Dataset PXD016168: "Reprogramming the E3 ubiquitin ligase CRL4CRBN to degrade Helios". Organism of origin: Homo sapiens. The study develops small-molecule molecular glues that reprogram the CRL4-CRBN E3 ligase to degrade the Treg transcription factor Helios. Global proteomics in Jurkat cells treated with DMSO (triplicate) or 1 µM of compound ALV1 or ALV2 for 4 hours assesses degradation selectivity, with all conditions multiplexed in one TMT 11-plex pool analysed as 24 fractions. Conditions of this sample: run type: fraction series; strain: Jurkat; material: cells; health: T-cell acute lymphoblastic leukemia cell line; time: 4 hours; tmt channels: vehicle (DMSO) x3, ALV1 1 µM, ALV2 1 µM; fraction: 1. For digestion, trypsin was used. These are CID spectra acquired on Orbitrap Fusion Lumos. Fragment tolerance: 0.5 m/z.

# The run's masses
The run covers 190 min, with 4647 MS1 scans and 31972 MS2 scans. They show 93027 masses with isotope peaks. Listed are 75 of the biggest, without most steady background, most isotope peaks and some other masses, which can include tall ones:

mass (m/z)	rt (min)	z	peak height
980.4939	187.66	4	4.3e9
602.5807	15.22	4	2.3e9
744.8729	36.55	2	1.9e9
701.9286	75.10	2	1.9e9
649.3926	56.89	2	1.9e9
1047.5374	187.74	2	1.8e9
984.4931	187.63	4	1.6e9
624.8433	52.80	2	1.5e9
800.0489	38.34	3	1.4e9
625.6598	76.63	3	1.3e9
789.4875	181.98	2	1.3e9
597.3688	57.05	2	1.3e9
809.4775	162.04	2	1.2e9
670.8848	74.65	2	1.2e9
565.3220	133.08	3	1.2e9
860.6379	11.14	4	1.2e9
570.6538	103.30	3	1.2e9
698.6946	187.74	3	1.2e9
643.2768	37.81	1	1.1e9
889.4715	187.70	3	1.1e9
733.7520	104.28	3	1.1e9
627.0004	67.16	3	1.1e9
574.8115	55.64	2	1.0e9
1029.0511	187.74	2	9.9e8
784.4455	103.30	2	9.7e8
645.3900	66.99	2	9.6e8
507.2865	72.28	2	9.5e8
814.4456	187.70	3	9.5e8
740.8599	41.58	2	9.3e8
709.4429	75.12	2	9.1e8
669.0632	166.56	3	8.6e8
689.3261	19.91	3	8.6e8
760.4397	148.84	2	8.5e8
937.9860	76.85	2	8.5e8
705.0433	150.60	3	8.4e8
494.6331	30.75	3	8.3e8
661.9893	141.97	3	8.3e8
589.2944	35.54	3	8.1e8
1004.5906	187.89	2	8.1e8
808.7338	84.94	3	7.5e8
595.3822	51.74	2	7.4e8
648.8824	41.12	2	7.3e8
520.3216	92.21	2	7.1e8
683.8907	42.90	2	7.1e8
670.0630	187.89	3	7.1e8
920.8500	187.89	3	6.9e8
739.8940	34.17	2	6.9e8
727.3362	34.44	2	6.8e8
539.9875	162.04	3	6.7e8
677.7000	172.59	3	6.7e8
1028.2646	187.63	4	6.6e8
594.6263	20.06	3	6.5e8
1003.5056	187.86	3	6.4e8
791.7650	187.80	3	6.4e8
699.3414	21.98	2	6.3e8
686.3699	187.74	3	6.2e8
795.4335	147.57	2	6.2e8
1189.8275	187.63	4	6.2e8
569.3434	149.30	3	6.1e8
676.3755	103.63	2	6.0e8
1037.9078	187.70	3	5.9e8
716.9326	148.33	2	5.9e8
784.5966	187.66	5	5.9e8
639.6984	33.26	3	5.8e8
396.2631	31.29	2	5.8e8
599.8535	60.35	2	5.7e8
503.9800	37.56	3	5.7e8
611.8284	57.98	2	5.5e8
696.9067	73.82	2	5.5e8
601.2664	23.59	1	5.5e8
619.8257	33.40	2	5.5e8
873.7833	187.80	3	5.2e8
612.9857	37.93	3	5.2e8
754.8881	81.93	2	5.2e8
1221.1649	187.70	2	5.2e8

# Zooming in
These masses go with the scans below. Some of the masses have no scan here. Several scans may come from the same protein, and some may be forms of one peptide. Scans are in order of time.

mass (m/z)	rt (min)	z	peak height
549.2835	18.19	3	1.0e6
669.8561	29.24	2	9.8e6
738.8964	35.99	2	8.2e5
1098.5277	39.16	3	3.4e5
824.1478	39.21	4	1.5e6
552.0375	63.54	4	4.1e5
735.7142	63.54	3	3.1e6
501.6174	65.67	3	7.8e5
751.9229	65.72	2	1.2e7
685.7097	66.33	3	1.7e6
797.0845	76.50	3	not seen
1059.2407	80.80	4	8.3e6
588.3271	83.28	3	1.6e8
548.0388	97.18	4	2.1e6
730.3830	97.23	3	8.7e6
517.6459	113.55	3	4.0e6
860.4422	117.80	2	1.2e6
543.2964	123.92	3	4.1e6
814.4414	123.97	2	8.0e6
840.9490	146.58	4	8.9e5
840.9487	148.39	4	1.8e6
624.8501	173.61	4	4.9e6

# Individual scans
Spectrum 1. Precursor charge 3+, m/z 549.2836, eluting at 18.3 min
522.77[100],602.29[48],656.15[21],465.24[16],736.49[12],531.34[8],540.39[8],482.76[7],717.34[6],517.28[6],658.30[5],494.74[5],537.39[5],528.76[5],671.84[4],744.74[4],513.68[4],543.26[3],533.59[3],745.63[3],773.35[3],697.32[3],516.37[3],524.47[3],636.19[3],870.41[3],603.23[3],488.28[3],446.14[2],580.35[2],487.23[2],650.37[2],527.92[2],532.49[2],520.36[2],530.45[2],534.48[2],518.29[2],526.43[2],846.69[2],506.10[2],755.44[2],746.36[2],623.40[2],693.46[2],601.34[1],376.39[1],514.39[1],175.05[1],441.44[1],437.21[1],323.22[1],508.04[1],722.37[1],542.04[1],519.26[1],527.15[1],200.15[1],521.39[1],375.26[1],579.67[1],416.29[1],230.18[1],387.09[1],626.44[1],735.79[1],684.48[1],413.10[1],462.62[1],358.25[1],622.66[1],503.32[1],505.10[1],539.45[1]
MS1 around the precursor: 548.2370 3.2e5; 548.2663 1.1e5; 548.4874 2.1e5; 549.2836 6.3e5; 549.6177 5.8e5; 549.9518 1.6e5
Peak identities:
522.77 → y(9)^2
602.29 → b(3)
465.24 → y(8)^2
736.49 → b(11)^2
717.34 → b(4)
658.30 → y(6)
494.74 → b(6)^2
671.84 → b(10)^2
773.35 → y(7)
603.23 → b(3)+i
488.28 → y(4)
487.23 → b(2)
Proposed peptide: (tmt)-QEDDRDGLLAER - 99%

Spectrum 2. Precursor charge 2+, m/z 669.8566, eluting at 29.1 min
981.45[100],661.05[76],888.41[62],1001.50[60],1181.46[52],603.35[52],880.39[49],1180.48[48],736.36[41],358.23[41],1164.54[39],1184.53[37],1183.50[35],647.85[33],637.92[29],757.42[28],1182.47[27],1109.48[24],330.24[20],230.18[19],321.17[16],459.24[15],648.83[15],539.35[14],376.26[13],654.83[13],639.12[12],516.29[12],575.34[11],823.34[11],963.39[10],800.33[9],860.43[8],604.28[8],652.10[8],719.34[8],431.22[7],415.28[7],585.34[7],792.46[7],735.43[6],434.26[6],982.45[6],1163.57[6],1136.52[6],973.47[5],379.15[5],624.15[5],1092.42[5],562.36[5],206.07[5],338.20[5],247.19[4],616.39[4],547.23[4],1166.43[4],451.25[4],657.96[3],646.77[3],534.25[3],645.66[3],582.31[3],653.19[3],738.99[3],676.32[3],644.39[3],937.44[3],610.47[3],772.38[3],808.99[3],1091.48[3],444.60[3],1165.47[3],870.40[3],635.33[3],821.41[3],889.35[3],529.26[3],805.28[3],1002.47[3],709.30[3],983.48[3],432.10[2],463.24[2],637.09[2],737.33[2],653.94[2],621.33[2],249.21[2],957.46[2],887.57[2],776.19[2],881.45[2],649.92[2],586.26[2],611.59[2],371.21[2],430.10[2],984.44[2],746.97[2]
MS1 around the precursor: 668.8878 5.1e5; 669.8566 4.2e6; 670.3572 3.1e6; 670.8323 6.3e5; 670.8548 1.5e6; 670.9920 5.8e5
Peak identities:
981.45 → y(9)
661.05 → precursor-H2O^2
888.41 → b(7)
1001.50 → b(8)
603.35 → b(4)
880.39 → y(8)
736.36 → y(6)
358.23 → b(1)
1164.54 → b(9)
757.42 → b(6)
330.24 → a(1)
321.17 → y(2)-NH3
459.24 → b(2)
516.29 → b(3)
575.34 → a(4)
823.34 → y(7)
963.39 → y(9)-H2O
860.43 → a(7)
604.28 → b(4)+i
719.34 → y(6)-NH3
431.22 → a(2)
585.34 → b(4)-H2O
434.26 → y(3)-NH3
982.45 → y(9)+i
1136.52 → a(9)
973.47 → a(8)
338.20 → y(2)
451.25 → y(3)
582.31 → y(4)
1165.47 → b(9)+i
870.40 → b(7)-H2O
889.35 → b(7)+i
805.28 → y(7)-H2O
1002.47 → b(8)+i
737.33 → y(6)+i
621.33 → y(5)-H2O
881.45 → y(8)+i
Proposed peptide: (tmt)-QTGSPGMIYR - 99%

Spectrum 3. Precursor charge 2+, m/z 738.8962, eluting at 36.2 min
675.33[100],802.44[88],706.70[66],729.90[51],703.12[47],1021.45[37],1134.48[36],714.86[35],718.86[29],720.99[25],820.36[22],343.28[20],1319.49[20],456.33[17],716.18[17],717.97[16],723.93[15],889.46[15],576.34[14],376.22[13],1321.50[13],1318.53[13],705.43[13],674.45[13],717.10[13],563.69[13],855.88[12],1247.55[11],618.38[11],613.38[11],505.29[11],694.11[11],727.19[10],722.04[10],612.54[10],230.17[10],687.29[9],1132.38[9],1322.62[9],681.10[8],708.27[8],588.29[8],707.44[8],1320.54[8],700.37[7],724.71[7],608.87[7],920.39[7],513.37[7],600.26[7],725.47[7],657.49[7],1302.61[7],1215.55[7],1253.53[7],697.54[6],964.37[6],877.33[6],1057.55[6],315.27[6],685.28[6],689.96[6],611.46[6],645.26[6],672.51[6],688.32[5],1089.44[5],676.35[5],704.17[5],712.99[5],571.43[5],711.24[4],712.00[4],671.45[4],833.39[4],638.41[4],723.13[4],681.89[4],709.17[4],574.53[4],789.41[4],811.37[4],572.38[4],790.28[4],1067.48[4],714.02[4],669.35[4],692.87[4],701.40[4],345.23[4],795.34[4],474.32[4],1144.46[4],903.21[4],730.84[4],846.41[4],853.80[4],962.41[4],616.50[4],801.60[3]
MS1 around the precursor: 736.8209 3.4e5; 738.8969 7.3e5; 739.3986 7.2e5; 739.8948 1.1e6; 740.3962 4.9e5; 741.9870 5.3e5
Peak identities:
675.33 → y(7)
802.44 → b(6)
729.90 → precursor-H2O^2
1021.45 → y(11)
1134.48 → y(12)
343.28 → b(1)
456.33 → b(2)
889.46 → b(7)
687.29 → b(5)
588.29 → y(6)
513.37 → b(3)
1302.61 → b(12)
1215.55 → b(11)
964.37 → y(10)
877.33 → y(9)
1057.55 → b(9)
315.27 → a(1)
676.35 → y(7)+i
669.35 → b(5)-H2O
Proposed peptide: (tmt)-LLGSSDSPASASR - 99%

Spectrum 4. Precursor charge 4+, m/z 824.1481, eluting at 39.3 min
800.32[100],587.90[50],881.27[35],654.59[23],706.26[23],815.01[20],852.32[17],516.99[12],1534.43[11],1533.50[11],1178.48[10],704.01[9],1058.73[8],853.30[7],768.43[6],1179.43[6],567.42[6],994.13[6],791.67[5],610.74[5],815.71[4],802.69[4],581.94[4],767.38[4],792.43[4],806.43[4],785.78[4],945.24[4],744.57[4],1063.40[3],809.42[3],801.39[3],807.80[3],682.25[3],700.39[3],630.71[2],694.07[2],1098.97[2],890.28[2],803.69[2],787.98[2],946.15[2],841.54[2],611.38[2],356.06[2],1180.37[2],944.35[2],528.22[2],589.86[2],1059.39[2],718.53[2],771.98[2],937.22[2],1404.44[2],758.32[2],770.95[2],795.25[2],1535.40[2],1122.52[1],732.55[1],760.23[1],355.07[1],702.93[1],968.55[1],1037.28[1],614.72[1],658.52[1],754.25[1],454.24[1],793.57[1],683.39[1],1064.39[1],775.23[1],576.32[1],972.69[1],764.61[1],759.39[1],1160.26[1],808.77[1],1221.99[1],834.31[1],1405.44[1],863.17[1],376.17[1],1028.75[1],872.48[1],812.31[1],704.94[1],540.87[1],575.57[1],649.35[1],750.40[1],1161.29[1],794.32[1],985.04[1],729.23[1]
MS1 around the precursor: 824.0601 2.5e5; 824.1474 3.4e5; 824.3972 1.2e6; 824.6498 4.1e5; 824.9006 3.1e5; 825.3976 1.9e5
Peak identities:
587.90 → y(12)^3
881.27 → y(12)^2
654.59 → y(8)^2
706.26 → b(4)-NH3 or y(15)^3
815.01 → y(18)^3
852.32 → b(5)
516.99 → y(5)^2
1534.43 → b(11)+i
1533.50 → b(11)
1178.48 → b(8)
704.01 → y(9)^2
1058.73 → y(15)^2
853.30 → b(5)+i
768.43 → y(10)^2
1179.43 → b(8)+i
567.42 → y(6)^2
994.13 → b(15)^2
744.57 → y(16)^3
1063.40 → b(7)
890.28 → y(20)^3
1064.39 → b(7)+i
Proposed peptide: (tmt)-DNS(ph)PEPNDPEEPQEVSSTPSDK(tmt)K(tmt) - 95%

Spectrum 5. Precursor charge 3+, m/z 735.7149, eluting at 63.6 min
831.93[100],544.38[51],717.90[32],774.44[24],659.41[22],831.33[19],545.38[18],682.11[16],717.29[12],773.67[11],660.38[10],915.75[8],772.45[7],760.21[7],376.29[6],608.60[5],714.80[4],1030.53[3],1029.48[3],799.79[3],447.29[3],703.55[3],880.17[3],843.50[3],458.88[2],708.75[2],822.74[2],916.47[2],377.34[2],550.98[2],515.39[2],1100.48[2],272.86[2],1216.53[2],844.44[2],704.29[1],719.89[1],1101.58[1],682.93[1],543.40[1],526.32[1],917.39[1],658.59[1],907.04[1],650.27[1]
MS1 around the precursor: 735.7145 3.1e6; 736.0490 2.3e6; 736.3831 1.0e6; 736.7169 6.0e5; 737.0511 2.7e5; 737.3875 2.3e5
Peak identities:
544.38 → y(3)
659.41 → y(4)
831.33 → b(12)^2
545.38 → y(3)+i
682.11 → b(9)^2
717.29 → b(10)^2
773.67 → b(11)^2
660.38 → y(4)+i
772.45 → y(5)
376.29 → y(1)
608.60 → b(8)^2
1029.48 → b(6)
447.29 → y(2)
880.17 → b(13)^2
843.50 → y(6)
458.88 → b(5)^2
916.47 → b(5)
377.34 → y(1)+i
844.44 → y(6)+i
917.39 → b(5)+i
Proposed peptide: (tmt)-QHEEYIADM(ox)ALDPAK(tmt) - 99%

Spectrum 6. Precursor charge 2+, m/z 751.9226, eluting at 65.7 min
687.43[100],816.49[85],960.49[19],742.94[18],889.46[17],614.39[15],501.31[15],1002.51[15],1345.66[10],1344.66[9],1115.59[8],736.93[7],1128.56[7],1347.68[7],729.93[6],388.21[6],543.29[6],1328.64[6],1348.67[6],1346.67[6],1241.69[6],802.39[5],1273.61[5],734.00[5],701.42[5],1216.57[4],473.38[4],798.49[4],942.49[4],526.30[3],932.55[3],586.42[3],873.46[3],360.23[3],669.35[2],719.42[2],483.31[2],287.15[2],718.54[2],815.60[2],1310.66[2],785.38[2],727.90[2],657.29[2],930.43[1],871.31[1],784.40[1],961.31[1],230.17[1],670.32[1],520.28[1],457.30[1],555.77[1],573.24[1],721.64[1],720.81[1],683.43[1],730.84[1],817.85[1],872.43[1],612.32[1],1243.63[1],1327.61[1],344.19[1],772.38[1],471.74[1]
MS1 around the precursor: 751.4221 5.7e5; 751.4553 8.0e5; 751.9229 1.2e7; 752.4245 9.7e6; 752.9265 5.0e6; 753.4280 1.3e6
Peak identities:
687.43 → y(7)
816.49 → b(6)
960.49 → b(8)
742.94 → precursor-H2O^2
889.46 → y(9)
614.39 → b(4)
501.31 → b(3)
1002.51 → y(10)
1115.59 → y(11)
1128.56 → b(10)
388.21 → b(2)
543.29 → y(5)
1328.64 → b(12)
1241.69 → b(11)
802.39 → y(8)
701.42 → b(5)
1216.57 → y(12)
473.38 → a(3)
798.49 → b(6)-H2O
942.49 → b(8)-H2O
526.30 → y(5)-NH3
932.55 → a(8)
586.42 → a(4)
873.46 → b(7)
360.23 → a(2)
669.35 → y(7)-H2O
483.31 → b(3)-H2O
287.15 → b(1)
961.31 → b(8)+i
Proposed peptide: (tmt)-GTLLSDGSPALSR - 99%

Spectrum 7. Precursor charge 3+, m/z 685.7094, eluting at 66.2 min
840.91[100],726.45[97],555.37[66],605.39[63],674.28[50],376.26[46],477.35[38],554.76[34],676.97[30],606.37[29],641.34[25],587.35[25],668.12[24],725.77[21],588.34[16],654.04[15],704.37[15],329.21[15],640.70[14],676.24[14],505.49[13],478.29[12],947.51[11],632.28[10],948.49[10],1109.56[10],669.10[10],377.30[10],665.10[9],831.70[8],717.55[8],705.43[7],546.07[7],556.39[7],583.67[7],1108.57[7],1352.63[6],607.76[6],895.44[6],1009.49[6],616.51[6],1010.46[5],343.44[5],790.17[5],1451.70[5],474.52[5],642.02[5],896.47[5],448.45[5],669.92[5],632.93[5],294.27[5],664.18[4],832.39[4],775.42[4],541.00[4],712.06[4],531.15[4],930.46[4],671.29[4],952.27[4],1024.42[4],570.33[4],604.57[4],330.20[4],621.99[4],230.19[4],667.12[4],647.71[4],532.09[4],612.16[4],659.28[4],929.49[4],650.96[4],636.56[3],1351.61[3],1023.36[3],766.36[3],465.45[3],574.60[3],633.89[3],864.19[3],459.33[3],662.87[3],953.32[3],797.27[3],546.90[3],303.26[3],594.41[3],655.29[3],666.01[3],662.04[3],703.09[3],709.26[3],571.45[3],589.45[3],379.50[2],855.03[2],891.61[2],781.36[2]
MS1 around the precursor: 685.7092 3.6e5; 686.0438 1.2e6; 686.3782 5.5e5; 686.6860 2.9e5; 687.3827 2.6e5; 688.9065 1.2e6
Peak identities:
840.91 → b(14)^2
605.39 → y(3)
376.26 → y(1)
477.35 → y(2)
554.76 → b(8)^2
606.37 → y(3)+i
587.35 → y(3)-H2O
725.77 → b(12)^2
704.37 → y(4)
329.21 → b(1)
640.70 → b(10)^2
676.24 → b(11)^2
505.49 → b(7)^2
478.29 → y(2)+i
947.51 → y(7)
632.28 → b(10)-H2O^2 or b(10)-NH3^2
377.30 → y(1)+i
831.70 → b(14)-H2O^2
705.43 → y(4)+i
1108.57 → b(8)
895.44 → b(6)
1009.49 → b(7)
775.42 → y(5)
929.49 → y(7)-H2O
1351.61 → b(11)
766.36 → b(5)
459.33 → y(2)-H2O
Proposed peptide: (tmt)-VPEPNENVGDAVQTK(tmt) - 99%

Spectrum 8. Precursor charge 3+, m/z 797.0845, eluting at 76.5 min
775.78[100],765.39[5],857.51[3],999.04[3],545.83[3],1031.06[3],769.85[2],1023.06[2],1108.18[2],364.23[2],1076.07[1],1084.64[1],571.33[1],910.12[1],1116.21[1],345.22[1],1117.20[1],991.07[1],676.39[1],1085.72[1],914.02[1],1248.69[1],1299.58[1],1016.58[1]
Peak identities:
765.39 → y(14)^2
857.51 → y(16)^2
545.83 → y(9)^2
1031.06 → y(19)^2
1023.06 → b(17)^2
571.33 → y(5)
345.22 → y(3)
676.39 → b(4)
1016.58 → b(8)
Proposed peptide: (tmt)-VSM(ox)LPSGVGPEYAERPEVAR - 99%

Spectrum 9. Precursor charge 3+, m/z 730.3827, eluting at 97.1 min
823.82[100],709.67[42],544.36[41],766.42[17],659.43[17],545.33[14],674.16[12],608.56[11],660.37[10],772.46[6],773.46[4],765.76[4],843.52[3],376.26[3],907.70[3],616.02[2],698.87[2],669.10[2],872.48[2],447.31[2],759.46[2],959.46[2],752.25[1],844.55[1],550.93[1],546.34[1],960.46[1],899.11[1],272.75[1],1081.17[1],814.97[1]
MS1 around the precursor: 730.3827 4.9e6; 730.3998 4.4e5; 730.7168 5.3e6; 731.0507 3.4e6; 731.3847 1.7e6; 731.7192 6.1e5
Against scan 5, the neutral mass is about 16.00 Da lighter. The peaks in common include that scan's b(8)^2, y(1), y(2), y(3), y(4), y(5) and y(6). Shifted by that mass, divided by the ion's charge: scan 5's b(9)^2 to 674.16, b(10)^2 to 709.67, b(11)^2 to 765.76, b(12)^2 to 823.82.
Peak identities:
823.82 → b(12)^2
709.67 → b(10)^2
544.36 → y(3)
659.43 → y(4)
674.16 → b(9)^2
608.56 → b(8)^2
772.46 → y(5)
773.46 → y(5)+i
765.76 → b(11)^2
843.52 → y(6)
376.26 → y(1)
447.31 → y(2)
844.55 → y(6)+i
Proposed peptide: (tmt)-QHEEYIADMALDPAK(tmt) - 99%

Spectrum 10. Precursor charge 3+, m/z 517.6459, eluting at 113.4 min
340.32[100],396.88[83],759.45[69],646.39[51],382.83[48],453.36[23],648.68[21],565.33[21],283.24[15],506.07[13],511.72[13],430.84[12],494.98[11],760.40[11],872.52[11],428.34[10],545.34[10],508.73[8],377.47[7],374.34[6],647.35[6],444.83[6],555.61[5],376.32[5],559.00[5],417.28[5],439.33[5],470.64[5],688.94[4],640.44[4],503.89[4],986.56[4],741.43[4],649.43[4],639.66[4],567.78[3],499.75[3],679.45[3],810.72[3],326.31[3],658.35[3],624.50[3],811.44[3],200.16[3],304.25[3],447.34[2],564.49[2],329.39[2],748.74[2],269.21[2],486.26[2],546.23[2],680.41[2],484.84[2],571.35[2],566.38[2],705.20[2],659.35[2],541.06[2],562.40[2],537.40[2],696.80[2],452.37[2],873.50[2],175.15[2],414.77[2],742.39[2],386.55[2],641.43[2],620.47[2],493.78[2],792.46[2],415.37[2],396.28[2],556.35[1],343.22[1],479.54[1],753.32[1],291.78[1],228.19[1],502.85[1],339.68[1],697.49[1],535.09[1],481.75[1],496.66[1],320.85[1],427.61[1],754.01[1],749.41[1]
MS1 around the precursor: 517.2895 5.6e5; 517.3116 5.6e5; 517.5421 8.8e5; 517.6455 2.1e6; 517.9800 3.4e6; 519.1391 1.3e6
Peak identities:
340.32 → b(4)^2
396.88 → b(5)^2
759.45 → y(6)
646.39 → y(5)
453.36 → b(6)^2
565.33 → b(3)
283.24 → b(3)^2
511.72 → precursor-H2O^3
494.98 → b(7)-H2O^2
760.40 → y(6)+i
872.52 → y(7)
428.34 → b(2)
545.34 → y(4)
647.35 → y(5)+i
417.28 → y(3)
688.94 → b(10)^2
503.89 → b(7)^2
986.56 → y(8)
741.43 → y(6)-H2O
567.78 → b(8)^2
679.45 → b(4)
624.50 → b(9)^2
304.25 → y(2)
329.39 → b(1)
546.23 → y(4)+i
566.38 → b(3)+i
873.50 → y(7)+i
742.39 → y(6)-H2O+i
Proposed peptide: (tmt)-VVHNILTQLER - 99%

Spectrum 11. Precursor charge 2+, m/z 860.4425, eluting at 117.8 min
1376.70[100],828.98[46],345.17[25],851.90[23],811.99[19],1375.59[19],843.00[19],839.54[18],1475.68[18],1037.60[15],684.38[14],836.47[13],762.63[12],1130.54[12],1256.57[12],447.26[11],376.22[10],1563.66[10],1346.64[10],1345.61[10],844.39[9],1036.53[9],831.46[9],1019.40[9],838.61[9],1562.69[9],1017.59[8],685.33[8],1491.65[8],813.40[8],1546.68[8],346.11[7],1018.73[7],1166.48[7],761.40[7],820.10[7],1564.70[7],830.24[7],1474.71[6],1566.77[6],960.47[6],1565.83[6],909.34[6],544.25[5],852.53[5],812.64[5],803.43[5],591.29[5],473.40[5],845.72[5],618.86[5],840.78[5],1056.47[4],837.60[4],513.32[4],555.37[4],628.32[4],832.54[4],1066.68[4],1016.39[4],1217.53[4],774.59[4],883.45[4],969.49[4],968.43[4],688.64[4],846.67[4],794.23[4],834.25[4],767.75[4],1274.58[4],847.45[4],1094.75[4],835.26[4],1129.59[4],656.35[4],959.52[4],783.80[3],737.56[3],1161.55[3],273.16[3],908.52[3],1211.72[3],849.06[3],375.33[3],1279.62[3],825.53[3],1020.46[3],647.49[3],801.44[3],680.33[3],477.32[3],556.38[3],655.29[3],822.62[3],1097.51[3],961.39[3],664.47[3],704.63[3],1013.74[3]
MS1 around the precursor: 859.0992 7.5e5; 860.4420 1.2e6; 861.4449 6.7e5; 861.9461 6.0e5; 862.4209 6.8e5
Peak identities:
345.17 → b(1)
1375.59 → y(12)
684.38 → b(4)
1346.64 → b(10)+i
1345.61 → b(10)
1036.53 → y(9)
1019.40 → y(9)-NH3
685.33 → b(4)+i
761.40 → y(7)
1474.71 → b(11)
591.29 → y(5)
555.37 → b(3)
1016.39 → b(7)
1129.59 → b(8)
656.35 → a(4)
959.52 → b(6)
908.52 → y(8)
1020.46 → y(9)-NH3+i
Proposed peptide: (tmt)-DPLEQFGISEEAR - 99%

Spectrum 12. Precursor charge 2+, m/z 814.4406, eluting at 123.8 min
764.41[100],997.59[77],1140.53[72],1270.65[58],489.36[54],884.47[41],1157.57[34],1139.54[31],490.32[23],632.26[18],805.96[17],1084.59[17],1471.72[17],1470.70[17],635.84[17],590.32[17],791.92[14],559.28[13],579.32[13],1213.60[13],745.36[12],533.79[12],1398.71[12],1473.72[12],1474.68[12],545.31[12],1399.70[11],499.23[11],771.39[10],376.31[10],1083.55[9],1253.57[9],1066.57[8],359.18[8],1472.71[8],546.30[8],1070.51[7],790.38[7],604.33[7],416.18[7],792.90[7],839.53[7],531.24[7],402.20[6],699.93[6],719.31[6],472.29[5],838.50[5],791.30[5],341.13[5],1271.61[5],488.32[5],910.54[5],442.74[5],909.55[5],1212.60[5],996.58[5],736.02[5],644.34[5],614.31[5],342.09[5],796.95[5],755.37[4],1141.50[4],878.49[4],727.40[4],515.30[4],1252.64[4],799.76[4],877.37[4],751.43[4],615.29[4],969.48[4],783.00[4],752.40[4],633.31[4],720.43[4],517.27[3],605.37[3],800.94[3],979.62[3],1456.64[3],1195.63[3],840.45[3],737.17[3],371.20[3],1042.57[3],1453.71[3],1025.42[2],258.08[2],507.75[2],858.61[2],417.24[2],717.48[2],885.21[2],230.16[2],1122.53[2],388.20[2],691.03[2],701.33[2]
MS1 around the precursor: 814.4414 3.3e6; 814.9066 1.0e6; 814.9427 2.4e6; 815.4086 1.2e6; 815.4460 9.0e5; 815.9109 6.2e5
Peak identities:
489.36 → y(2)
1139.54 → b(8)
490.32 → y(2)+i
632.26 → b(3)
545.31 → b(2)
499.23 → y(7)^2
376.31 → y(1)
1083.55 → y(8)
1066.57 → y(8)-NH3
359.18 → y(1)-NH3
790.38 → b(5)
416.18 → b(1)
719.31 → b(4)
472.29 → y(2)-NH3
838.50 → y(5)
909.55 → y(6)
1212.60 → y(9)
614.31 → b(3)-H2O
1252.64 → b(9)
877.37 → b(6)
751.43 → y(4)
633.31 → b(3)+i
720.43 → b(4)+i
517.27 → a(2)
979.62 → y(7)-NH3
1195.63 → y(9)-NH3
417.24 → b(1)+i
388.20 → a(1)
701.33 → b(4)-H2O
Proposed peptide: (tmt)-WESSASFDLK(tmt) - 99%

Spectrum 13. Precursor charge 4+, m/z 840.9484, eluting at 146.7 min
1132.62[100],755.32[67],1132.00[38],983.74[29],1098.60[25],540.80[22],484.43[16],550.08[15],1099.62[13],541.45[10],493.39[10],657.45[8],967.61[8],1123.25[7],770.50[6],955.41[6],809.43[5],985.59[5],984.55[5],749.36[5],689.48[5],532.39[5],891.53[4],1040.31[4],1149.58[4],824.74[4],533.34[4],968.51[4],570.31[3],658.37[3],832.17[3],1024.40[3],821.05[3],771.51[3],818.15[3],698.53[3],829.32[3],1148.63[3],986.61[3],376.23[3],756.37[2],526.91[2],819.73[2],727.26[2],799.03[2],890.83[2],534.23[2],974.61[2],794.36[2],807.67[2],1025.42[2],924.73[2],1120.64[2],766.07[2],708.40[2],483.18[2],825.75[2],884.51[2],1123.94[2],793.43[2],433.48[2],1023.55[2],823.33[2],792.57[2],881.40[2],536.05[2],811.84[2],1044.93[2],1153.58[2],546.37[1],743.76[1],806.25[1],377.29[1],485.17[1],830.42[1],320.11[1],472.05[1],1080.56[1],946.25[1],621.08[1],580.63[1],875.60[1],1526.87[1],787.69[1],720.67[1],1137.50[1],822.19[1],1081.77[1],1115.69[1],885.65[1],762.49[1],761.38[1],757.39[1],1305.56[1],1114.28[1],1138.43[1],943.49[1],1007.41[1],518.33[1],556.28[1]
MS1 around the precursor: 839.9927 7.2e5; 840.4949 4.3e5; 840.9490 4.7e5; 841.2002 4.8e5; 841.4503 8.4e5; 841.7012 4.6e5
Peak identities:
755.32 → y(23)^3
1132.00 → y(23)^2
983.74 → y(20)^2
1098.60 → b(8)
484.43 → b(7)-H2O^2
550.08 → b(8)^2
1099.62 → b(8)+i
493.39 → b(7)^2
657.45 → b(4)
967.61 → b(7)-H2O
985.59 → b(7)
658.37 → b(4)+i
829.32 → y(8)
986.61 → b(7)+i
799.03 → y(16)^2
830.42 → y(8)+i
Proposed peptide: (tmt)-LVNTLNTIPSLGQSPGPVVVSN(deam)NSSAHGSQR - 65%; (tmt)-LVNTLNTIPSLGQSPGPVVVSNN(deam)SSAHGSQR - 5%

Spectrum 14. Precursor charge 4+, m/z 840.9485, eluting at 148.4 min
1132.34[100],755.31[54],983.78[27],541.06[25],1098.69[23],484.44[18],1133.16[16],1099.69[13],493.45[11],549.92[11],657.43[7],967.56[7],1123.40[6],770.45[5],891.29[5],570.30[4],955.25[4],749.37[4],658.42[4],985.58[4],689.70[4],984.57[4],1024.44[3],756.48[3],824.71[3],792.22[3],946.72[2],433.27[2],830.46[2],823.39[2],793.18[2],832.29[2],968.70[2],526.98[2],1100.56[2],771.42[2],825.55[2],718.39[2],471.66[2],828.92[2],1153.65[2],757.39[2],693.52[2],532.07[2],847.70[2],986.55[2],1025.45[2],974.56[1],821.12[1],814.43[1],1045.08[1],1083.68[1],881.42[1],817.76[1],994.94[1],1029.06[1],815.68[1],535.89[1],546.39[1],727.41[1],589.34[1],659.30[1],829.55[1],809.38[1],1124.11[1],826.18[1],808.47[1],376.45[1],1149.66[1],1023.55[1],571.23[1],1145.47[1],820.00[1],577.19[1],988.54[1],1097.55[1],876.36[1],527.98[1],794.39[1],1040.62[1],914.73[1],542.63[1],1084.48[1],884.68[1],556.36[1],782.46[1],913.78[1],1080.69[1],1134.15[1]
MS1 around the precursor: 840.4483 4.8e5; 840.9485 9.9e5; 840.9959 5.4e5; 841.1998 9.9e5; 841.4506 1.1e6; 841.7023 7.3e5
Peak identities:
1132.34 → y(23)^2
755.31 → y(23)^3
983.78 → y(20)^2
1098.69 → b(8)
1099.69 → b(8)+i
493.45 → b(7)^2
549.92 → b(8)^2
657.43 → b(4)
967.56 → b(7)-H2O
955.25 → y(19)^2
985.58 → b(7)
968.70 → b(7)-H2O+i
986.55 → b(7)+i
Proposed peptide: (tmt)-LVNTLNTIPSLGQSPGPVVVSNN(deam)SSAHGSQR - 40%; (tmt)-LVNTLNTIPSLGQSPGPVVVSN(deam)NSSAHGSQR - 30%; (tmt)-LVNTLNTIPSLGQSPGPVVVSNNSSAHGSQ(deam)R - 15%

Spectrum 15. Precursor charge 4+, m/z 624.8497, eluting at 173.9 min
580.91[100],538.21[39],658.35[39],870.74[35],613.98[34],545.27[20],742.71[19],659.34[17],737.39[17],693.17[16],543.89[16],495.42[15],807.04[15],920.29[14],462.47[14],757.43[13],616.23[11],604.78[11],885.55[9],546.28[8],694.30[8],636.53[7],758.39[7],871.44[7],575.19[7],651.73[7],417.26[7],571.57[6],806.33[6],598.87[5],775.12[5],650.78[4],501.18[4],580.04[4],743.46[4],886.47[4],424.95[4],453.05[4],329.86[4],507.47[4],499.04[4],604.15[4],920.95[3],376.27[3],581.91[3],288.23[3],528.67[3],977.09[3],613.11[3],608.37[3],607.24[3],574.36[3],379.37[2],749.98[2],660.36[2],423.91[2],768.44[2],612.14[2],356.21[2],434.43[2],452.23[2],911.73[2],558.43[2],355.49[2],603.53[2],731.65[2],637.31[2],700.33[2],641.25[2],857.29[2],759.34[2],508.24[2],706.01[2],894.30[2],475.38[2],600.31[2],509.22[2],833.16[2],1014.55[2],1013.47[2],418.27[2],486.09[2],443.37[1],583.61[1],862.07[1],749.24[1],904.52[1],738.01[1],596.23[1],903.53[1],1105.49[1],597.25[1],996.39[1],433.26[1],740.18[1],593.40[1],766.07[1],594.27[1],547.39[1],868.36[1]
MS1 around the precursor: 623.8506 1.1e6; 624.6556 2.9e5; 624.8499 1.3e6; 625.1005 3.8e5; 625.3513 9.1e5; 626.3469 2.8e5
Peak identities:
580.91 → b(13)^3
538.21 → b(12)^3
658.35 → y(5)
870.74 → b(13)^2
545.27 → y(4)
742.71 → b(11)^2
659.34 → y(5)+i
737.39 → b(17)^3
693.17 → b(10)^2
495.42 → b(11)^3
920.29 → b(14)^2
462.47 → b(10)^3
757.43 → y(6)
604.78 → y(10)-NH3^2 or y(10)-H2O^2
885.55 → y(7)
546.28 → y(4)+i
758.39 → y(6)+i
417.26 → y(3)
886.47 → y(7)+i
288.23 → y(2)
418.27 → y(3)+i
Proposed peptide: (tmt)-DHVEPDHVLIVQQVLQELR - 99%

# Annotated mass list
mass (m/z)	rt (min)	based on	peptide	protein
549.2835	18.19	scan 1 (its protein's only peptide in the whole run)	(tmt)-QEDDRDGLLAER	TMEM106C (rests on one peptide)
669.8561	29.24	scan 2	(tmt)-QTGSPGMIYR	KCNAB2
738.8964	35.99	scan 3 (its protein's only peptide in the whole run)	(tmt)-LLGSSDSPASASR	NEK4 (rests on one peptide)
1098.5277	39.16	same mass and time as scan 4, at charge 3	(tmt)-DNS(ph)PEPNDPEEPQEVSSTPSDK(tmt)K(tmt)	SP110
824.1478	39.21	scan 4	(tmt)-DNS(ph)PEPNDPEEPQEVSSTPSDK(tmt)K(tmt)	SP110
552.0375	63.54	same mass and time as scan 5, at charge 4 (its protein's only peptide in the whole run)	(tmt)-QHEEYIADM(ox)ALDPAK(tmt)	WDR55 (rests on one peptide)
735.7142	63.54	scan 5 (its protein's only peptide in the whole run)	(tmt)-QHEEYIADM(ox)ALDPAK(tmt)	WDR55 (rests on one peptide)
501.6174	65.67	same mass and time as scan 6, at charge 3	(tmt)-GTLLSDGSPALSR	ARHGEF18
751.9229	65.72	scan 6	(tmt)-GTLLSDGSPALSR	ARHGEF18
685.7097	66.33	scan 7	(tmt)-VPEPNENVGDAVQTK(tmt)	POGZ
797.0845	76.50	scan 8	(tmt)-VSM(ox)LPSGVGPEYAERPEVAR	ARHGEF18
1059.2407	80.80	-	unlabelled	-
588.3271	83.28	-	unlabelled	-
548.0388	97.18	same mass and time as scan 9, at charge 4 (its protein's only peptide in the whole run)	(tmt)-QHEEYIADMALDPAK(tmt)	WDR55 (rests on one peptide)
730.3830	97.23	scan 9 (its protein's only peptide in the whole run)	(tmt)-QHEEYIADMALDPAK(tmt)	WDR55 (rests on one peptide)
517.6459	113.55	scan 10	(tmt)-VVHNILTQLER	SP110
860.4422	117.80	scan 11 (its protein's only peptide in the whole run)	(tmt)-DPLEQFGISEEAR	PLEKHJ1 (rests on one peptide)
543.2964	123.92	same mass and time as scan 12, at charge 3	(tmt)-WESSASFDLK(tmt)	ARHGEF18
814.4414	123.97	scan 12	(tmt)-WESSASFDLK(tmt)	ARHGEF18
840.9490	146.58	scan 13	(tmt)-LVNTLNTIPSLGQSPGPVVVSN(deam)NSSAHGSQR (uncertain)	POGZ, if the peptide is right
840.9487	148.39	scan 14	(tmt)-LVNTLNTIPSLGQSPGPVVVSNN(deam)SSAHGSQR (site uncertain)	POGZ
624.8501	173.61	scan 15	(tmt)-DHVEPDHVLIVQQVLQELR	ARHGEF18

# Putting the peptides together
- Scans 4 and 10: 2 peptides of Sp110 nuclear body protein (SP110, Q9HB58). These scans cover residues 64-74 and 254-276 of its 689 residues.
- Scans 6, 8, 12 and 15: 4 peptides of Rho guanine nucleotide exchange factor 18 (ARHGEF18, Q6ZSZ5). These scans cover residues 193-211, 331-343, 1180-1199 and 1259-1268 of its 1361 residues.
- Scans 7 and 14: 2 peptides of Pogo transposable element with ZNF domain (POGZ, Q7Z3K3). These scans cover residues 320-350 and 450-464 of its 1410 residues. Scan 13 may belong here too.